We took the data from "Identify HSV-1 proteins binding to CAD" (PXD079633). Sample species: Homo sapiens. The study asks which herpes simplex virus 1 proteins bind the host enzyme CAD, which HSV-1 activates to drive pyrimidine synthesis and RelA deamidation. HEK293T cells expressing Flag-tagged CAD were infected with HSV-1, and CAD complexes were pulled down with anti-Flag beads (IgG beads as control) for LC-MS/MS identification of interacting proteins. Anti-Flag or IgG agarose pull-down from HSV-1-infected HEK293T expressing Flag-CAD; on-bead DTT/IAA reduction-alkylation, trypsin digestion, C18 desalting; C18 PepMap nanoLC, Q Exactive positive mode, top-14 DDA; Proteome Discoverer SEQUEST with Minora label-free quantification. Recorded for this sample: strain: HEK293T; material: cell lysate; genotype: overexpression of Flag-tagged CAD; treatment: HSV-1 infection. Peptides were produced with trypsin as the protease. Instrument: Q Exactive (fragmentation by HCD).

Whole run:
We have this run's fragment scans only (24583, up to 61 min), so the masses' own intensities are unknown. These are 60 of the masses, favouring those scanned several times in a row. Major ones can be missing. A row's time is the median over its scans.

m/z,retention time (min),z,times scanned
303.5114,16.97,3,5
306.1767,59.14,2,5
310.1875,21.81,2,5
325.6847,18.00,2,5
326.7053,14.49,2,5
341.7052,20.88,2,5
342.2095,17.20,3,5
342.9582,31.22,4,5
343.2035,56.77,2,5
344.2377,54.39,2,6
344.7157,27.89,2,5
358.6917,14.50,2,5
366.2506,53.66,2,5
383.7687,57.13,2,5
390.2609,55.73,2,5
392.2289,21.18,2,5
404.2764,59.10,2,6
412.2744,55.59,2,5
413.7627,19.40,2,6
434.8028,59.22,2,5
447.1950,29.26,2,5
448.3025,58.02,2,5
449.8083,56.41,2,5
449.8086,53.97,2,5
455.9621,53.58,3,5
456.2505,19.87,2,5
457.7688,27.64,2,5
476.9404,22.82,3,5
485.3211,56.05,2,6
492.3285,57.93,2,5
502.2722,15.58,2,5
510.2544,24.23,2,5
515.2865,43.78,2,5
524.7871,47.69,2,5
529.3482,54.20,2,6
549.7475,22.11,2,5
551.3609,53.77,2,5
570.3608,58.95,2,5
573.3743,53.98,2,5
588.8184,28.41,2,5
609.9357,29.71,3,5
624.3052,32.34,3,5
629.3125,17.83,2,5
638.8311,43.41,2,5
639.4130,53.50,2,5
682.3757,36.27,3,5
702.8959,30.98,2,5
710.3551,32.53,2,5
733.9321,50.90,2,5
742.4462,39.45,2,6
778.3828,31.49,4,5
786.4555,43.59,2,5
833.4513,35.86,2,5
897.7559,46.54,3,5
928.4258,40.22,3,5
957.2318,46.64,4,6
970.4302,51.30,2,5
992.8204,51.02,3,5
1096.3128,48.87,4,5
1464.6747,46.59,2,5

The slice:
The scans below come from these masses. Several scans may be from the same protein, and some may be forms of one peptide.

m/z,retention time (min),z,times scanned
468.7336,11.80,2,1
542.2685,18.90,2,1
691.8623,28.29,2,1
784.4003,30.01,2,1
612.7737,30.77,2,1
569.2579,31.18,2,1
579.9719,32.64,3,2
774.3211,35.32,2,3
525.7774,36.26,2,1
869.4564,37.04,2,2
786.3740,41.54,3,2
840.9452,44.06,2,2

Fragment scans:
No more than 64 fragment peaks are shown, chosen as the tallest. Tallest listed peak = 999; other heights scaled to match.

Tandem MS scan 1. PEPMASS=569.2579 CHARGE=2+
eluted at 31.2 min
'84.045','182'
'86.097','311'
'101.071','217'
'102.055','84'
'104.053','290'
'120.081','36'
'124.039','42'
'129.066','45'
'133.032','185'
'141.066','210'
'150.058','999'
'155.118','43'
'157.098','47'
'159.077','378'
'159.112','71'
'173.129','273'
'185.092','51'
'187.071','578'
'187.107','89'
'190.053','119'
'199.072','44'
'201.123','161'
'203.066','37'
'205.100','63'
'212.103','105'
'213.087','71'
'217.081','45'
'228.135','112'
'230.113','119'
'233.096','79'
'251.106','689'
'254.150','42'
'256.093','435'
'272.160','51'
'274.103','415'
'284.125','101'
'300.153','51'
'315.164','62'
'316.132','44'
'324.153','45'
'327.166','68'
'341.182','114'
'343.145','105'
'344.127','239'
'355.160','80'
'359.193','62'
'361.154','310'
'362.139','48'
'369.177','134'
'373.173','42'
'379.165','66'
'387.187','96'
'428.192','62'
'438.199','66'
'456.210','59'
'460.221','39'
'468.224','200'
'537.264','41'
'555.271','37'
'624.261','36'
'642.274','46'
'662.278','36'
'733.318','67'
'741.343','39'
Top hit: GESLADSVQTM
Probability correct: 99%
Alternatives: none close
Source protein: Multifunctional protein CAD (CAD, P27708)
What each peak is:
  84.045 imm. E-H2O
  86.097 imm. L/I
  101.071 imm. Q
  102.055 imm. E
  104.053 imm. M
  150.058 y1
  159.077 a2
  159.112 int. SV-CO
  173.129 int. SL-CO
  187.071 b2
  187.107 int. SV
  199.072 int. ES-H2O
  201.123 int. SL
  203.066 int. DS
  212.103 int. QT-H2O
  217.081 int. ES
  228.135 int. VQ
  230.113 int. QT
  233.096 y2-H2O
  251.106 y2
  254.150 int. SLA-H2O
  256.093 b3-H2O
  272.160 int. SLA
  274.103 b3
  300.153 int. LAD
  315.164 int. SVQ
  359.193 a4
  361.154 y3-H2O
  362.139 y3-NH3
  369.177 b4-H2O
  373.173 int. ADSV
  379.165 y3
  387.187 b4
  460.221 y4-H2O
  642.274 b7-H2O
  662.278 y6-H2O
  733.318 y7-H2O
  741.343 b8-H2O

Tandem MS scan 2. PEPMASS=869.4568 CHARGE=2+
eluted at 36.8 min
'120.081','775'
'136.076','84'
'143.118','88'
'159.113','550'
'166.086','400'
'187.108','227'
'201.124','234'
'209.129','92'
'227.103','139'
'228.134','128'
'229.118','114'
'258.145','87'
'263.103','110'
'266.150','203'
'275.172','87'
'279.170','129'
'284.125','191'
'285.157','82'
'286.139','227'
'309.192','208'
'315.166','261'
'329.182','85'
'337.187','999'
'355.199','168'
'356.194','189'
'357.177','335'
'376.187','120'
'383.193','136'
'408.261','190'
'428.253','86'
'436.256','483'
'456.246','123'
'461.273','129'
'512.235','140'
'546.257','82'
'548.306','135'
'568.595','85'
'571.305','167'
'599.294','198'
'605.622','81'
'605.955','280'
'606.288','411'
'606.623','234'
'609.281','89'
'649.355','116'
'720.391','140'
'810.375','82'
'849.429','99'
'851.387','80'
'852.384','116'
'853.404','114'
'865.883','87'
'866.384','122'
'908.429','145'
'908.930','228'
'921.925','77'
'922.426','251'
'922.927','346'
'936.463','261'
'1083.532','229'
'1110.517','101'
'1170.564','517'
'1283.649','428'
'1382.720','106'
Top hit: [Carbamidomethyl]-LGGAVLSFSEATSSVQK
Probability correct: 60%
Alternatives: none of these - 40%
Source protein: Multifunctional protein CAD (CAD, P27708), if the peptide is right
What each peak is:
  120.081 imm. F
  143.118 a1
  228.134 b2
  258.145 y2-NH3
  275.172 y2
  285.157 b3
  315.166 int. SVQ
  356.194 b4
  461.273 y4
  548.306 y5
  649.355 y6
  720.391 y7
  849.429 y8
  936.463 y9
  1083.532 y10
  1170.564 y11
  1283.649 y12
  1382.720 y13

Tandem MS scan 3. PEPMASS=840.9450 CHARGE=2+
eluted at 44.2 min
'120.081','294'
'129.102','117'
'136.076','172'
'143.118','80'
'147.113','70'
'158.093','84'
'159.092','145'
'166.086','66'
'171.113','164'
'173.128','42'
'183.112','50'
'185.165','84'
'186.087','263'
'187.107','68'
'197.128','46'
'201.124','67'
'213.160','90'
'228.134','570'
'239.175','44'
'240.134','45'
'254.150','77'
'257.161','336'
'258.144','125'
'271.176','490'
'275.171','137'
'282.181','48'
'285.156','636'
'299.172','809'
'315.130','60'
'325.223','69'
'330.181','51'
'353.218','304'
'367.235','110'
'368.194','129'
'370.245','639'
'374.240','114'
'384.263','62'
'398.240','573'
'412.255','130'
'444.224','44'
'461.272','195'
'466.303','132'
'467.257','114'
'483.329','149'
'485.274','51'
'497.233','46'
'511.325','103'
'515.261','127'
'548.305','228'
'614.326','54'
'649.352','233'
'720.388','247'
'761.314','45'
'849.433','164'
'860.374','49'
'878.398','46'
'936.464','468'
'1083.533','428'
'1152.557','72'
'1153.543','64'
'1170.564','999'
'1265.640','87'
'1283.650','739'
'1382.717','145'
Top hit: LGGAVLSFSEATSSVQK
Probability correct: 99%
Alternatives: none close
Source protein: Multifunctional protein CAD (CAD, P27708)
What each peak is:
  120.081 imm. F
  129.102 y1-H2O
  143.118 a2
  147.113 y1
  171.113 b2
  173.128 int. LS-CO
  183.112 int. LS-H2O
  185.165 int. VL-CO
  186.087 int. GGA
  187.107 int. SV
  201.124 int. LS
  213.160 int. VL
  228.134 b3
  257.161 y2-H2O
  258.144 y2-NH3
  271.176 a4
  275.171 y2
  285.156 int. GGAV
  299.172 b4
  370.245 a5
  374.240 y3
  398.240 b5
  461.272 y4
  483.329 a6
  511.325 b6
  548.305 y5
  649.352 y6
  720.388 y7
  849.433 y8
  936.464 y9
  1083.533 y10
  1152.557 y11-H2O
  1153.543 y11-NH3
  1170.564 y11
  1265.640 y12-H2O
  1283.650 y12
  1382.717 y13

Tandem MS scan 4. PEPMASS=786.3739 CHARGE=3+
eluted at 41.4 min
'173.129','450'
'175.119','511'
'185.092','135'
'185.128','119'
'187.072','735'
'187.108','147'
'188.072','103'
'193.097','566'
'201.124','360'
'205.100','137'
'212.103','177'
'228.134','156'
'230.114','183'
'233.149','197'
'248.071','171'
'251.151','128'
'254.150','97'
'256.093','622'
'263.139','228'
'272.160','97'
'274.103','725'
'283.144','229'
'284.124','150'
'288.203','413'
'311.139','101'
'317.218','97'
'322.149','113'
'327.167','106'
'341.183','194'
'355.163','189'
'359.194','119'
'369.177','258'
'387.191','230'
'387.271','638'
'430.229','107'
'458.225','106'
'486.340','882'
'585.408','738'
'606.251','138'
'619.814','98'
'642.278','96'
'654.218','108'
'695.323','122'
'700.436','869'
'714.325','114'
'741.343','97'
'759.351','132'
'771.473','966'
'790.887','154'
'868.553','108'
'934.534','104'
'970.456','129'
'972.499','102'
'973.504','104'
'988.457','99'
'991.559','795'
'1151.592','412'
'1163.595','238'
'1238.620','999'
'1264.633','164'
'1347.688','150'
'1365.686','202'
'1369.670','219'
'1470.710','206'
Top hit: no reliable match

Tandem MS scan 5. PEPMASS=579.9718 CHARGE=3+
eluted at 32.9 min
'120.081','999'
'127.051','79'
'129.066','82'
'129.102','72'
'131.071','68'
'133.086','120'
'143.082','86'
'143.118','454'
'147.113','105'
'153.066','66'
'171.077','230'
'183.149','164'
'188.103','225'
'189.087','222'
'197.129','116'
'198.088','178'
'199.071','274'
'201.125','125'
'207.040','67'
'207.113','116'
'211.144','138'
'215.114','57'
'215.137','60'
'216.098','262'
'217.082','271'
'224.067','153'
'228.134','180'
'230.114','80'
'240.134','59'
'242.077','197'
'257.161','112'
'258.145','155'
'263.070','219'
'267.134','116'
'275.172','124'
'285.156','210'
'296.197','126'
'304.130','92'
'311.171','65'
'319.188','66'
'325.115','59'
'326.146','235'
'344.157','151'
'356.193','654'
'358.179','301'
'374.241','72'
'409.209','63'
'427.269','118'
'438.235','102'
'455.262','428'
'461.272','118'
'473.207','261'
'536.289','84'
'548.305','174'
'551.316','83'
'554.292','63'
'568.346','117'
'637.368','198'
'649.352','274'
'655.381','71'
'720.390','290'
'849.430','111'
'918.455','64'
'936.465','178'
Relative to scan 3, the neutral mass is about 57.02 Da heavier. Shared peaks include scan 3's y2, y3, y4, y5, y6, y7, y8 and y9. Moved by the same mass: scan 3's b2 to 228.134, b3 to 285.156, b4 to 356.193, b5 to 455.262, b6 to 568.346.
Top hit: [Carbamidomethyl]-LGGAVLSFSEATSSVQK
Probability correct: 70%
Alternatives: none of these - 30%
Source protein: Multifunctional protein CAD (CAD, P27708), if the peptide is right
What each peak is:
  120.081 imm. F
  129.066 int. GA
  129.102 y1-H2O
  143.118 a1
  147.113 y1
  171.077 int. TS-H2O
  189.087 int. TS
  199.071 int. SE-H2O
  201.125 int. LS
  217.082 int. SE
  228.134 b2
  257.161 a3
  258.145 y2-NH3
  275.172 y2
  285.156 b3
  356.193 b4
  374.241 y3
  427.269 a5
  455.262 b5
  461.272 y4
  548.305 y5
  568.346 b6
  637.368 b7-H2O
  649.352 y6
  655.381 b7
  720.390 y7
  849.430 y8
  918.455 y9-H2O
  936.465 y9

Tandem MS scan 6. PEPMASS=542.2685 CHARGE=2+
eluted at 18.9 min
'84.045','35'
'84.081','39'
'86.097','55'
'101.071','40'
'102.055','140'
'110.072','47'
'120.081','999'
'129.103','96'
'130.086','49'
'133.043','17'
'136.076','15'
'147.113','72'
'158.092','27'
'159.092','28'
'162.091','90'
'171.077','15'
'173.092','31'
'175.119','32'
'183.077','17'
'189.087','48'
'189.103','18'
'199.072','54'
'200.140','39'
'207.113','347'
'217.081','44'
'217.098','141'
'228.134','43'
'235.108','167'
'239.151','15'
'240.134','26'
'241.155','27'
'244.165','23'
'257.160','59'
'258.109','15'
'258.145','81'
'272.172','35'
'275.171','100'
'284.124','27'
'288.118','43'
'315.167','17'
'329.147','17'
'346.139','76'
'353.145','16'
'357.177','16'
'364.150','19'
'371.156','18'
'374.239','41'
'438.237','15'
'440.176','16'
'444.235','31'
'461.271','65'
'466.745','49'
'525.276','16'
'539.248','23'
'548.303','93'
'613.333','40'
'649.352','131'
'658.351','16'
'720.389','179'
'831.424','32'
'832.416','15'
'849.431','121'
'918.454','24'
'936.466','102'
Compared with scan 3, this peptide measures about 597.35 Da lighter. Recurring here: scan 3's y2, y3, y4, y5, y6, y7, y8 and y9.
Top hit: FSEATSSVQK
Probability correct: 99%
Alternatives: none close
Source protein: Multifunctional protein CAD (CAD, P27708)
What each peak is:
  84.045 imm. E-H2O
  84.081 imm. K-NH3
  101.071 imm. Q
  102.055 imm. E
  120.081 imm. F
  129.103 y1-H2O
  130.086 y1-NH3
  147.113 y1
  171.077 int. TS-H2O
  173.092 int. AT
  189.087 int. TS
  199.072 int. SE-H2O
  200.140 int. VQ-CO
  207.113 a2
  217.081 int. SE
  217.098 b2-H2O
  228.134 int. VQ
  235.108 b2
  257.160 y2-H2O
  258.145 y2-NH3
  275.171 y2
  288.118 int. SEA
  315.167 int. SVQ
  346.139 b3-H2O
  364.150 b3
  374.239 y3
  461.271 y4
  548.303 y5
  649.352 y6
  720.389 y7
  831.424 y8-H2O
  849.431 y8
  918.454 y9-H2O
  936.466 y9

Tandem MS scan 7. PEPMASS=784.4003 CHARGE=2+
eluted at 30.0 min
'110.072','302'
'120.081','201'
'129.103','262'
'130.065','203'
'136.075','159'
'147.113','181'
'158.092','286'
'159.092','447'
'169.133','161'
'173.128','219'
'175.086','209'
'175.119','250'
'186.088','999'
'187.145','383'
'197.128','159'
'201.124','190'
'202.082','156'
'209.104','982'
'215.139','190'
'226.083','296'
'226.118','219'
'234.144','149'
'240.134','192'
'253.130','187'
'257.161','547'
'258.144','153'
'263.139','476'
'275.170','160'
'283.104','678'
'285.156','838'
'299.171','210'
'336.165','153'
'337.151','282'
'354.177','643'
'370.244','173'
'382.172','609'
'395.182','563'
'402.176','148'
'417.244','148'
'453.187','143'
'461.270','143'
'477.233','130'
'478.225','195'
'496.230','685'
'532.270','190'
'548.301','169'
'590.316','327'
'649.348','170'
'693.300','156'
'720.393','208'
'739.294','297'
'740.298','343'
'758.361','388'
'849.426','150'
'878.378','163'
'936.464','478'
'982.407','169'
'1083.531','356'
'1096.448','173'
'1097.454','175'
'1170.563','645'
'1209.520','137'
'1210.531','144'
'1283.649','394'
Relative to scan 3, this peptide measures about 113.09 Da lighter. The peaks in common include that scan's y5, y6, y7, y8, y9, y10, y11 and y12. Shifted by that mass: that scan's b4 to 186.088 (b3 here), b5 to 285.156 (b4 here).
Top hit: GGAVLSFSEATSSVQK
Probability correct: 99%
Alternatives: none close
Source protein: Multifunctional protein CAD (CAD, P27708)
What each peak is:
  120.081 imm. F
  129.103 y1-H2O
  147.113 y1
  158.092 a3
  186.088 b3
  257.161 y2-H2O
  258.144 y2-NH3
  275.170 y2
  285.156 b4
  461.270 y4
  548.301 y5
  649.348 y6
  720.393 y7
  849.426 y8
  936.464 y9
  1083.531 y10
  1170.563 y11
  1283.649 y12

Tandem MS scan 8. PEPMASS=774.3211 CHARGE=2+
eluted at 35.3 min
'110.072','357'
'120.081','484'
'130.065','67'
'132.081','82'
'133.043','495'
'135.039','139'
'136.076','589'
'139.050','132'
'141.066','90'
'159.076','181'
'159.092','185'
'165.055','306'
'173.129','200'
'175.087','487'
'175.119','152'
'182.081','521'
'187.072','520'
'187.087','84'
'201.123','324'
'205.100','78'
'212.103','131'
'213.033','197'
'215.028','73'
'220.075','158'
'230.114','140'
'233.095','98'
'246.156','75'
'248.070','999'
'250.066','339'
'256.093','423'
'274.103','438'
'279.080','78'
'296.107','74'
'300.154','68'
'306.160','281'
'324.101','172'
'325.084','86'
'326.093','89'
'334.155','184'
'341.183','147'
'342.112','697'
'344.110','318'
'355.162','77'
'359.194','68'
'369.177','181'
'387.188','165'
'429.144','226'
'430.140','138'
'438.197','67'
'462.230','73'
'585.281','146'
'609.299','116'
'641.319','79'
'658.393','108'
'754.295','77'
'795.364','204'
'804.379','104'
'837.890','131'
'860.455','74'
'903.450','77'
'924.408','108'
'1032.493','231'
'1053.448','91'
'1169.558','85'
Against scan 1, the neutral mass is about 410.13 Da heavier. Shared peaks include that scan's b2, b3 and b4.
Top hit: GESLADSVQTMSC[Carbamidomethyl]Y
Probability correct: 90%
Alternatives: none close
Source protein: Multifunctional protein CAD (CAD, P27708)
What each peak is:
  133.043 imm. C(cam)
  136.076 imm. Y
  159.076 a2
  182.081 y1
  187.072 b2
  256.093 b3-H2O
  274.103 b3
  300.154 int. LAD
  324.101 y2-H2O
  342.112 y2
  359.194 a4
  369.177 b4-H2O
  387.188 b4
  429.144 y3

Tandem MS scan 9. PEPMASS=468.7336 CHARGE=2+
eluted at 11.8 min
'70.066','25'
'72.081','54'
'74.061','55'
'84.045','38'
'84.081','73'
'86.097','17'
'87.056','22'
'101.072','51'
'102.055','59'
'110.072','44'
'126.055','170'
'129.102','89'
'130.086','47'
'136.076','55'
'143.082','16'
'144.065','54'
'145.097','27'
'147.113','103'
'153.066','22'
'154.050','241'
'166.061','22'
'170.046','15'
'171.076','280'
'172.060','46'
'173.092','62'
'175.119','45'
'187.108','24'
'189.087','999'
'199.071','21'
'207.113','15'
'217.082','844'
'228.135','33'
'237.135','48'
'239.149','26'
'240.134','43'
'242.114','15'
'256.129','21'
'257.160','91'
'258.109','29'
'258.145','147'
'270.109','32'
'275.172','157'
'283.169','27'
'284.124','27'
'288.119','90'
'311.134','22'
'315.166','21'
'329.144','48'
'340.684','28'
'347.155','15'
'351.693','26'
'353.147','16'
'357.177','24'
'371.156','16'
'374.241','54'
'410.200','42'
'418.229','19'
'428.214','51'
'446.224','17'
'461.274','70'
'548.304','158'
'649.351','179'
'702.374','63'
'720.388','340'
Compared with scan 6, this peptide measures about 147.07 Da lighter. Shared peaks include that scan's y1, y2, y3, y4, y5, y6 and y7. Moved by the same mass: that scan's b3 to 217.082 (b2 here).
Top hit: SEATSSVQK
Probability correct: 99%
Alternatives: none close
Source protein: Multifunctional protein CAD (CAD, P27708)
What each peak is:
  72.081 imm. V
  74.061 imm. T
  84.045 imm. E-H2O
  84.081 imm. K-NH3
  101.072 imm. Q
  102.055 imm. E
  129.102 y1-H2O
  130.086 y1-NH3
  145.097 int. AT-CO
  147.113 y1
  173.092 int. AT
  187.108 int. SV
  189.087 a2
  199.071 b2-H2O
  217.082 b2
  228.135 int. VQ
  257.160 y2-H2O
  258.145 y2-NH3
  270.109 b3-H2O
  275.172 y2
  288.119 b3
  315.166 int. SVQ
  347.155 int. ATSS
  351.693 y7-H2O 2+
  371.156 b4-H2O
  374.241 y3
  461.274 y4
  548.304 y5
  649.351 y6
  702.374 y7-H2O
  720.388 y7

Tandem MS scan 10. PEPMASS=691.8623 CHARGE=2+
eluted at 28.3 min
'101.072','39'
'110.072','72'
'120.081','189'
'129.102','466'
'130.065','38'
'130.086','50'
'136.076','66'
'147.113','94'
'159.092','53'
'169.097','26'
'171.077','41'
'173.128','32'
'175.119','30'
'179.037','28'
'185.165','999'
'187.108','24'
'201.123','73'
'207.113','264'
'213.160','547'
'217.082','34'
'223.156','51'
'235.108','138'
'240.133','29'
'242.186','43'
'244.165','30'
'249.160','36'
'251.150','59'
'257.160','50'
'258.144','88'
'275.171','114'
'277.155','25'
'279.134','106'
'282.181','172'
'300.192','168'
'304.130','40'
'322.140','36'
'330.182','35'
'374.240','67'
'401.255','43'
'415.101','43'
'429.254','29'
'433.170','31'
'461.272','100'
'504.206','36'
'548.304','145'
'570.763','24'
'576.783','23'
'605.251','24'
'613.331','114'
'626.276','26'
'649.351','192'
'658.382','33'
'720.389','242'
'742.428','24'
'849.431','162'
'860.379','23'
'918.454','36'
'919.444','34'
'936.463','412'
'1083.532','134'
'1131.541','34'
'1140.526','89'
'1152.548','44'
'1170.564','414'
Compared with scan 7, the neutral mass is about 185.08 Da lighter. Recurring here: scan 7's y4, y5, y6, y7, y8, y9, y10 and y11.
Top hit: VLSFSEATSSVQK
Probability correct: 99%
Alternatives: none close
Source protein: Multifunctional protein CAD (CAD, P27708)
What each peak is:
  101.072 imm. Q
  120.081 imm. F
  129.102 y1-H2O
  130.086 y1-NH3
  147.113 y1
  169.097 int. SV-H2O
  173.128 int. LS-CO
  185.165 a2
  187.108 int. SV
  201.123 int. LS
  207.113 int. SF-CO
  213.160 b2
  217.082 int. SE
  235.108 int. SF
  257.160 y2-H2O
  258.144 y2-NH3
  275.171 y2
  282.181 b3-H2O
  300.192 b3
  304.130 int. SFS-H2O
  322.140 int. SFS
  374.240 y3
  429.254 b4-H2O
  461.272 y4
  548.304 y5
  576.783 y11-H2O 2+
  649.351 y6
  720.389 y7
  849.431 y8
  918.454 y9-H2O
  919.444 y9-NH3
  936.463 y9
  1083.532 y10
  1152.548 y11-H2O
  1170.564 y11

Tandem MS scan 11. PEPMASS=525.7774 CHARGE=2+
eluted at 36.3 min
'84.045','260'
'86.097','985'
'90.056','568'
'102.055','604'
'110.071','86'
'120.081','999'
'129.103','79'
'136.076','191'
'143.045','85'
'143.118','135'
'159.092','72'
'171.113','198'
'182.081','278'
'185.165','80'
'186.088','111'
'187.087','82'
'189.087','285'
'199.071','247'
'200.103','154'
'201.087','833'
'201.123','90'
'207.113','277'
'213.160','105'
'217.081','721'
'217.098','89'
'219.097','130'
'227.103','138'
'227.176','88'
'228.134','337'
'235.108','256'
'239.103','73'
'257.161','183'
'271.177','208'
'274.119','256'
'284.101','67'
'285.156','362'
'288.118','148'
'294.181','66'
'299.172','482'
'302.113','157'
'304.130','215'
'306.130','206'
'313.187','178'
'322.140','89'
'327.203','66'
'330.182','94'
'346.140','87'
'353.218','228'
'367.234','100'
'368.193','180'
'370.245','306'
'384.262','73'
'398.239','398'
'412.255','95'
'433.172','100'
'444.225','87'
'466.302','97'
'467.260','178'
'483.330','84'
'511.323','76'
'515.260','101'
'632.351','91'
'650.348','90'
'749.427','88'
Compared with scan 3, this peptide measures about 630.34 Da lighter. Recurring here: that scan's b2, b3, b4, b5 and b6. Moved by the same mass: scan 3's y7 to 90.056 (y1 here), y8 to 219.097 (y2 here), y9 to 306.130 (y3 here).
Top hit: LGGAVLSFSEA
Probability correct: 99%
Alternatives: none close
Source protein: Multifunctional protein CAD (CAD, P27708)
What each peak is:
  84.045 imm. E-H2O
  86.097 imm. L/I
  90.056 y1
  102.055 imm. E
  120.081 imm. F
  143.118 a2
  171.113 b2
  186.088 int. GGA
  201.087 y2-H2O
  219.097 y2
  228.134 b3
  271.177 a4
  285.156 int. GGAV
  288.118 y3-H2O
  299.172 b4
  304.130 int. SFS-H2O
  306.130 y3
  322.140 int. SFS
  370.245 a5
  398.239 b5
  483.330 a6
  511.323 b6

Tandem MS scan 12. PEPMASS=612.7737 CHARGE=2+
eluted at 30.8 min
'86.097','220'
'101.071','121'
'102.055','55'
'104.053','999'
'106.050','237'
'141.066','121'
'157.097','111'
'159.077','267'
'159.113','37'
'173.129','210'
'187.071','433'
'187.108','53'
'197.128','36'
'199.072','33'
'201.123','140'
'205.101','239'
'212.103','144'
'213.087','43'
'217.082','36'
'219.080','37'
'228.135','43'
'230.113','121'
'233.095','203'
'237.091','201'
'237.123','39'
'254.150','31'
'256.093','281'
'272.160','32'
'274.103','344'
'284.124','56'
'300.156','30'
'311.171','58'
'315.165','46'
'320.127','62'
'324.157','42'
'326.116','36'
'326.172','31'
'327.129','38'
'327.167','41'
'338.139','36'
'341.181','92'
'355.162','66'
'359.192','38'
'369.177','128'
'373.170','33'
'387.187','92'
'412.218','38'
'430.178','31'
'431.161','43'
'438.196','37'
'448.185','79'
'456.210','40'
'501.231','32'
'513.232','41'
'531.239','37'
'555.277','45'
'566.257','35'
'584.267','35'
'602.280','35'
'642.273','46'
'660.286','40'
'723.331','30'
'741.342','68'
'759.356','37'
Relative to scan 1, this peptide measures about 87.03 Da heavier. Shared peaks include scan 1's b2, b3 and b4. Shifted by that mass: that scan's y1 to 237.091 (y2 here), y2 to 338.139 (y3 here).
Top hit: GESLADSVQTMS
Probability correct: 99%
Alternatives: none close
Source protein: Multifunctional protein CAD (CAD, P27708)
What each peak is:
  86.097 imm. L/I
  101.071 imm. Q
  102.055 imm. E
  104.053 imm. M
  106.050 y1
  159.077 a2
  159.113 int. SV-CO
  173.129 int. SL-CO
  187.071 b2
  187.108 int. SV
  199.072 int. ES-H2O
  201.123 int. SL
  205.101 int. TM-CO
  212.103 int. QT-H2O
  217.082 int. ES
  219.080 y2-H2O
  228.135 int. VQ
  230.113 int. QT
  233.095 int. TM
  237.091 y2
  254.150 int. SLA-H2O
  256.093 b3-H2O
  272.160 int. SLA
  274.103 b3
  300.156 int. LAD
  315.165 int. SVQ
  320.127 y3-H2O
  338.139 y3
  359.192 a4
  369.177 b4-H2O
  373.170 int. ADSV
  387.187 b4
  448.185 y4-H2O
  642.273 b7-H2O
  660.286 b7
  741.342 b8-H2O
  759.356 b8

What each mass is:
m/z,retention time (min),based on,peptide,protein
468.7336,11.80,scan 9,SEATSSVQK,CAD
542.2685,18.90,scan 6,FSEATSSVQK,CAD
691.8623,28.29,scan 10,VLSFSEATSSVQK,CAD
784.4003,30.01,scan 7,GGAVLSFSEATSSVQK,CAD
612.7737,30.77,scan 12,GESLADSVQTMS,CAD
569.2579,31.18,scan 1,GESLADSVQTM,CAD
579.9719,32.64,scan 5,[Carbamidomethyl]-LGGAVLSFSEATSSVQK (uncertain),"CAD, if the peptide is right"
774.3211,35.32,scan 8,GESLADSVQTMSC[Carbamidomethyl]Y,CAD
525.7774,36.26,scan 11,LGGAVLSFSEA,CAD
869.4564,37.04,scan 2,[Carbamidomethyl]-LGGAVLSFSEATSSVQK (uncertain),"CAD, if the peptide is right"
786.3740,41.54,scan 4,unknown,-
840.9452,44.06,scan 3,LGGAVLSFSEATSSVQK,CAD

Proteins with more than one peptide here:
- Scans 1, 3, 6, 7, 8, 9, 10, 11 and 12: 9 peptides of Multifunctional protein CAD (CAD, P27708). These scans cover residues 1987-2017 of its 2225 residues. Scans 2 and 5 may belong here too.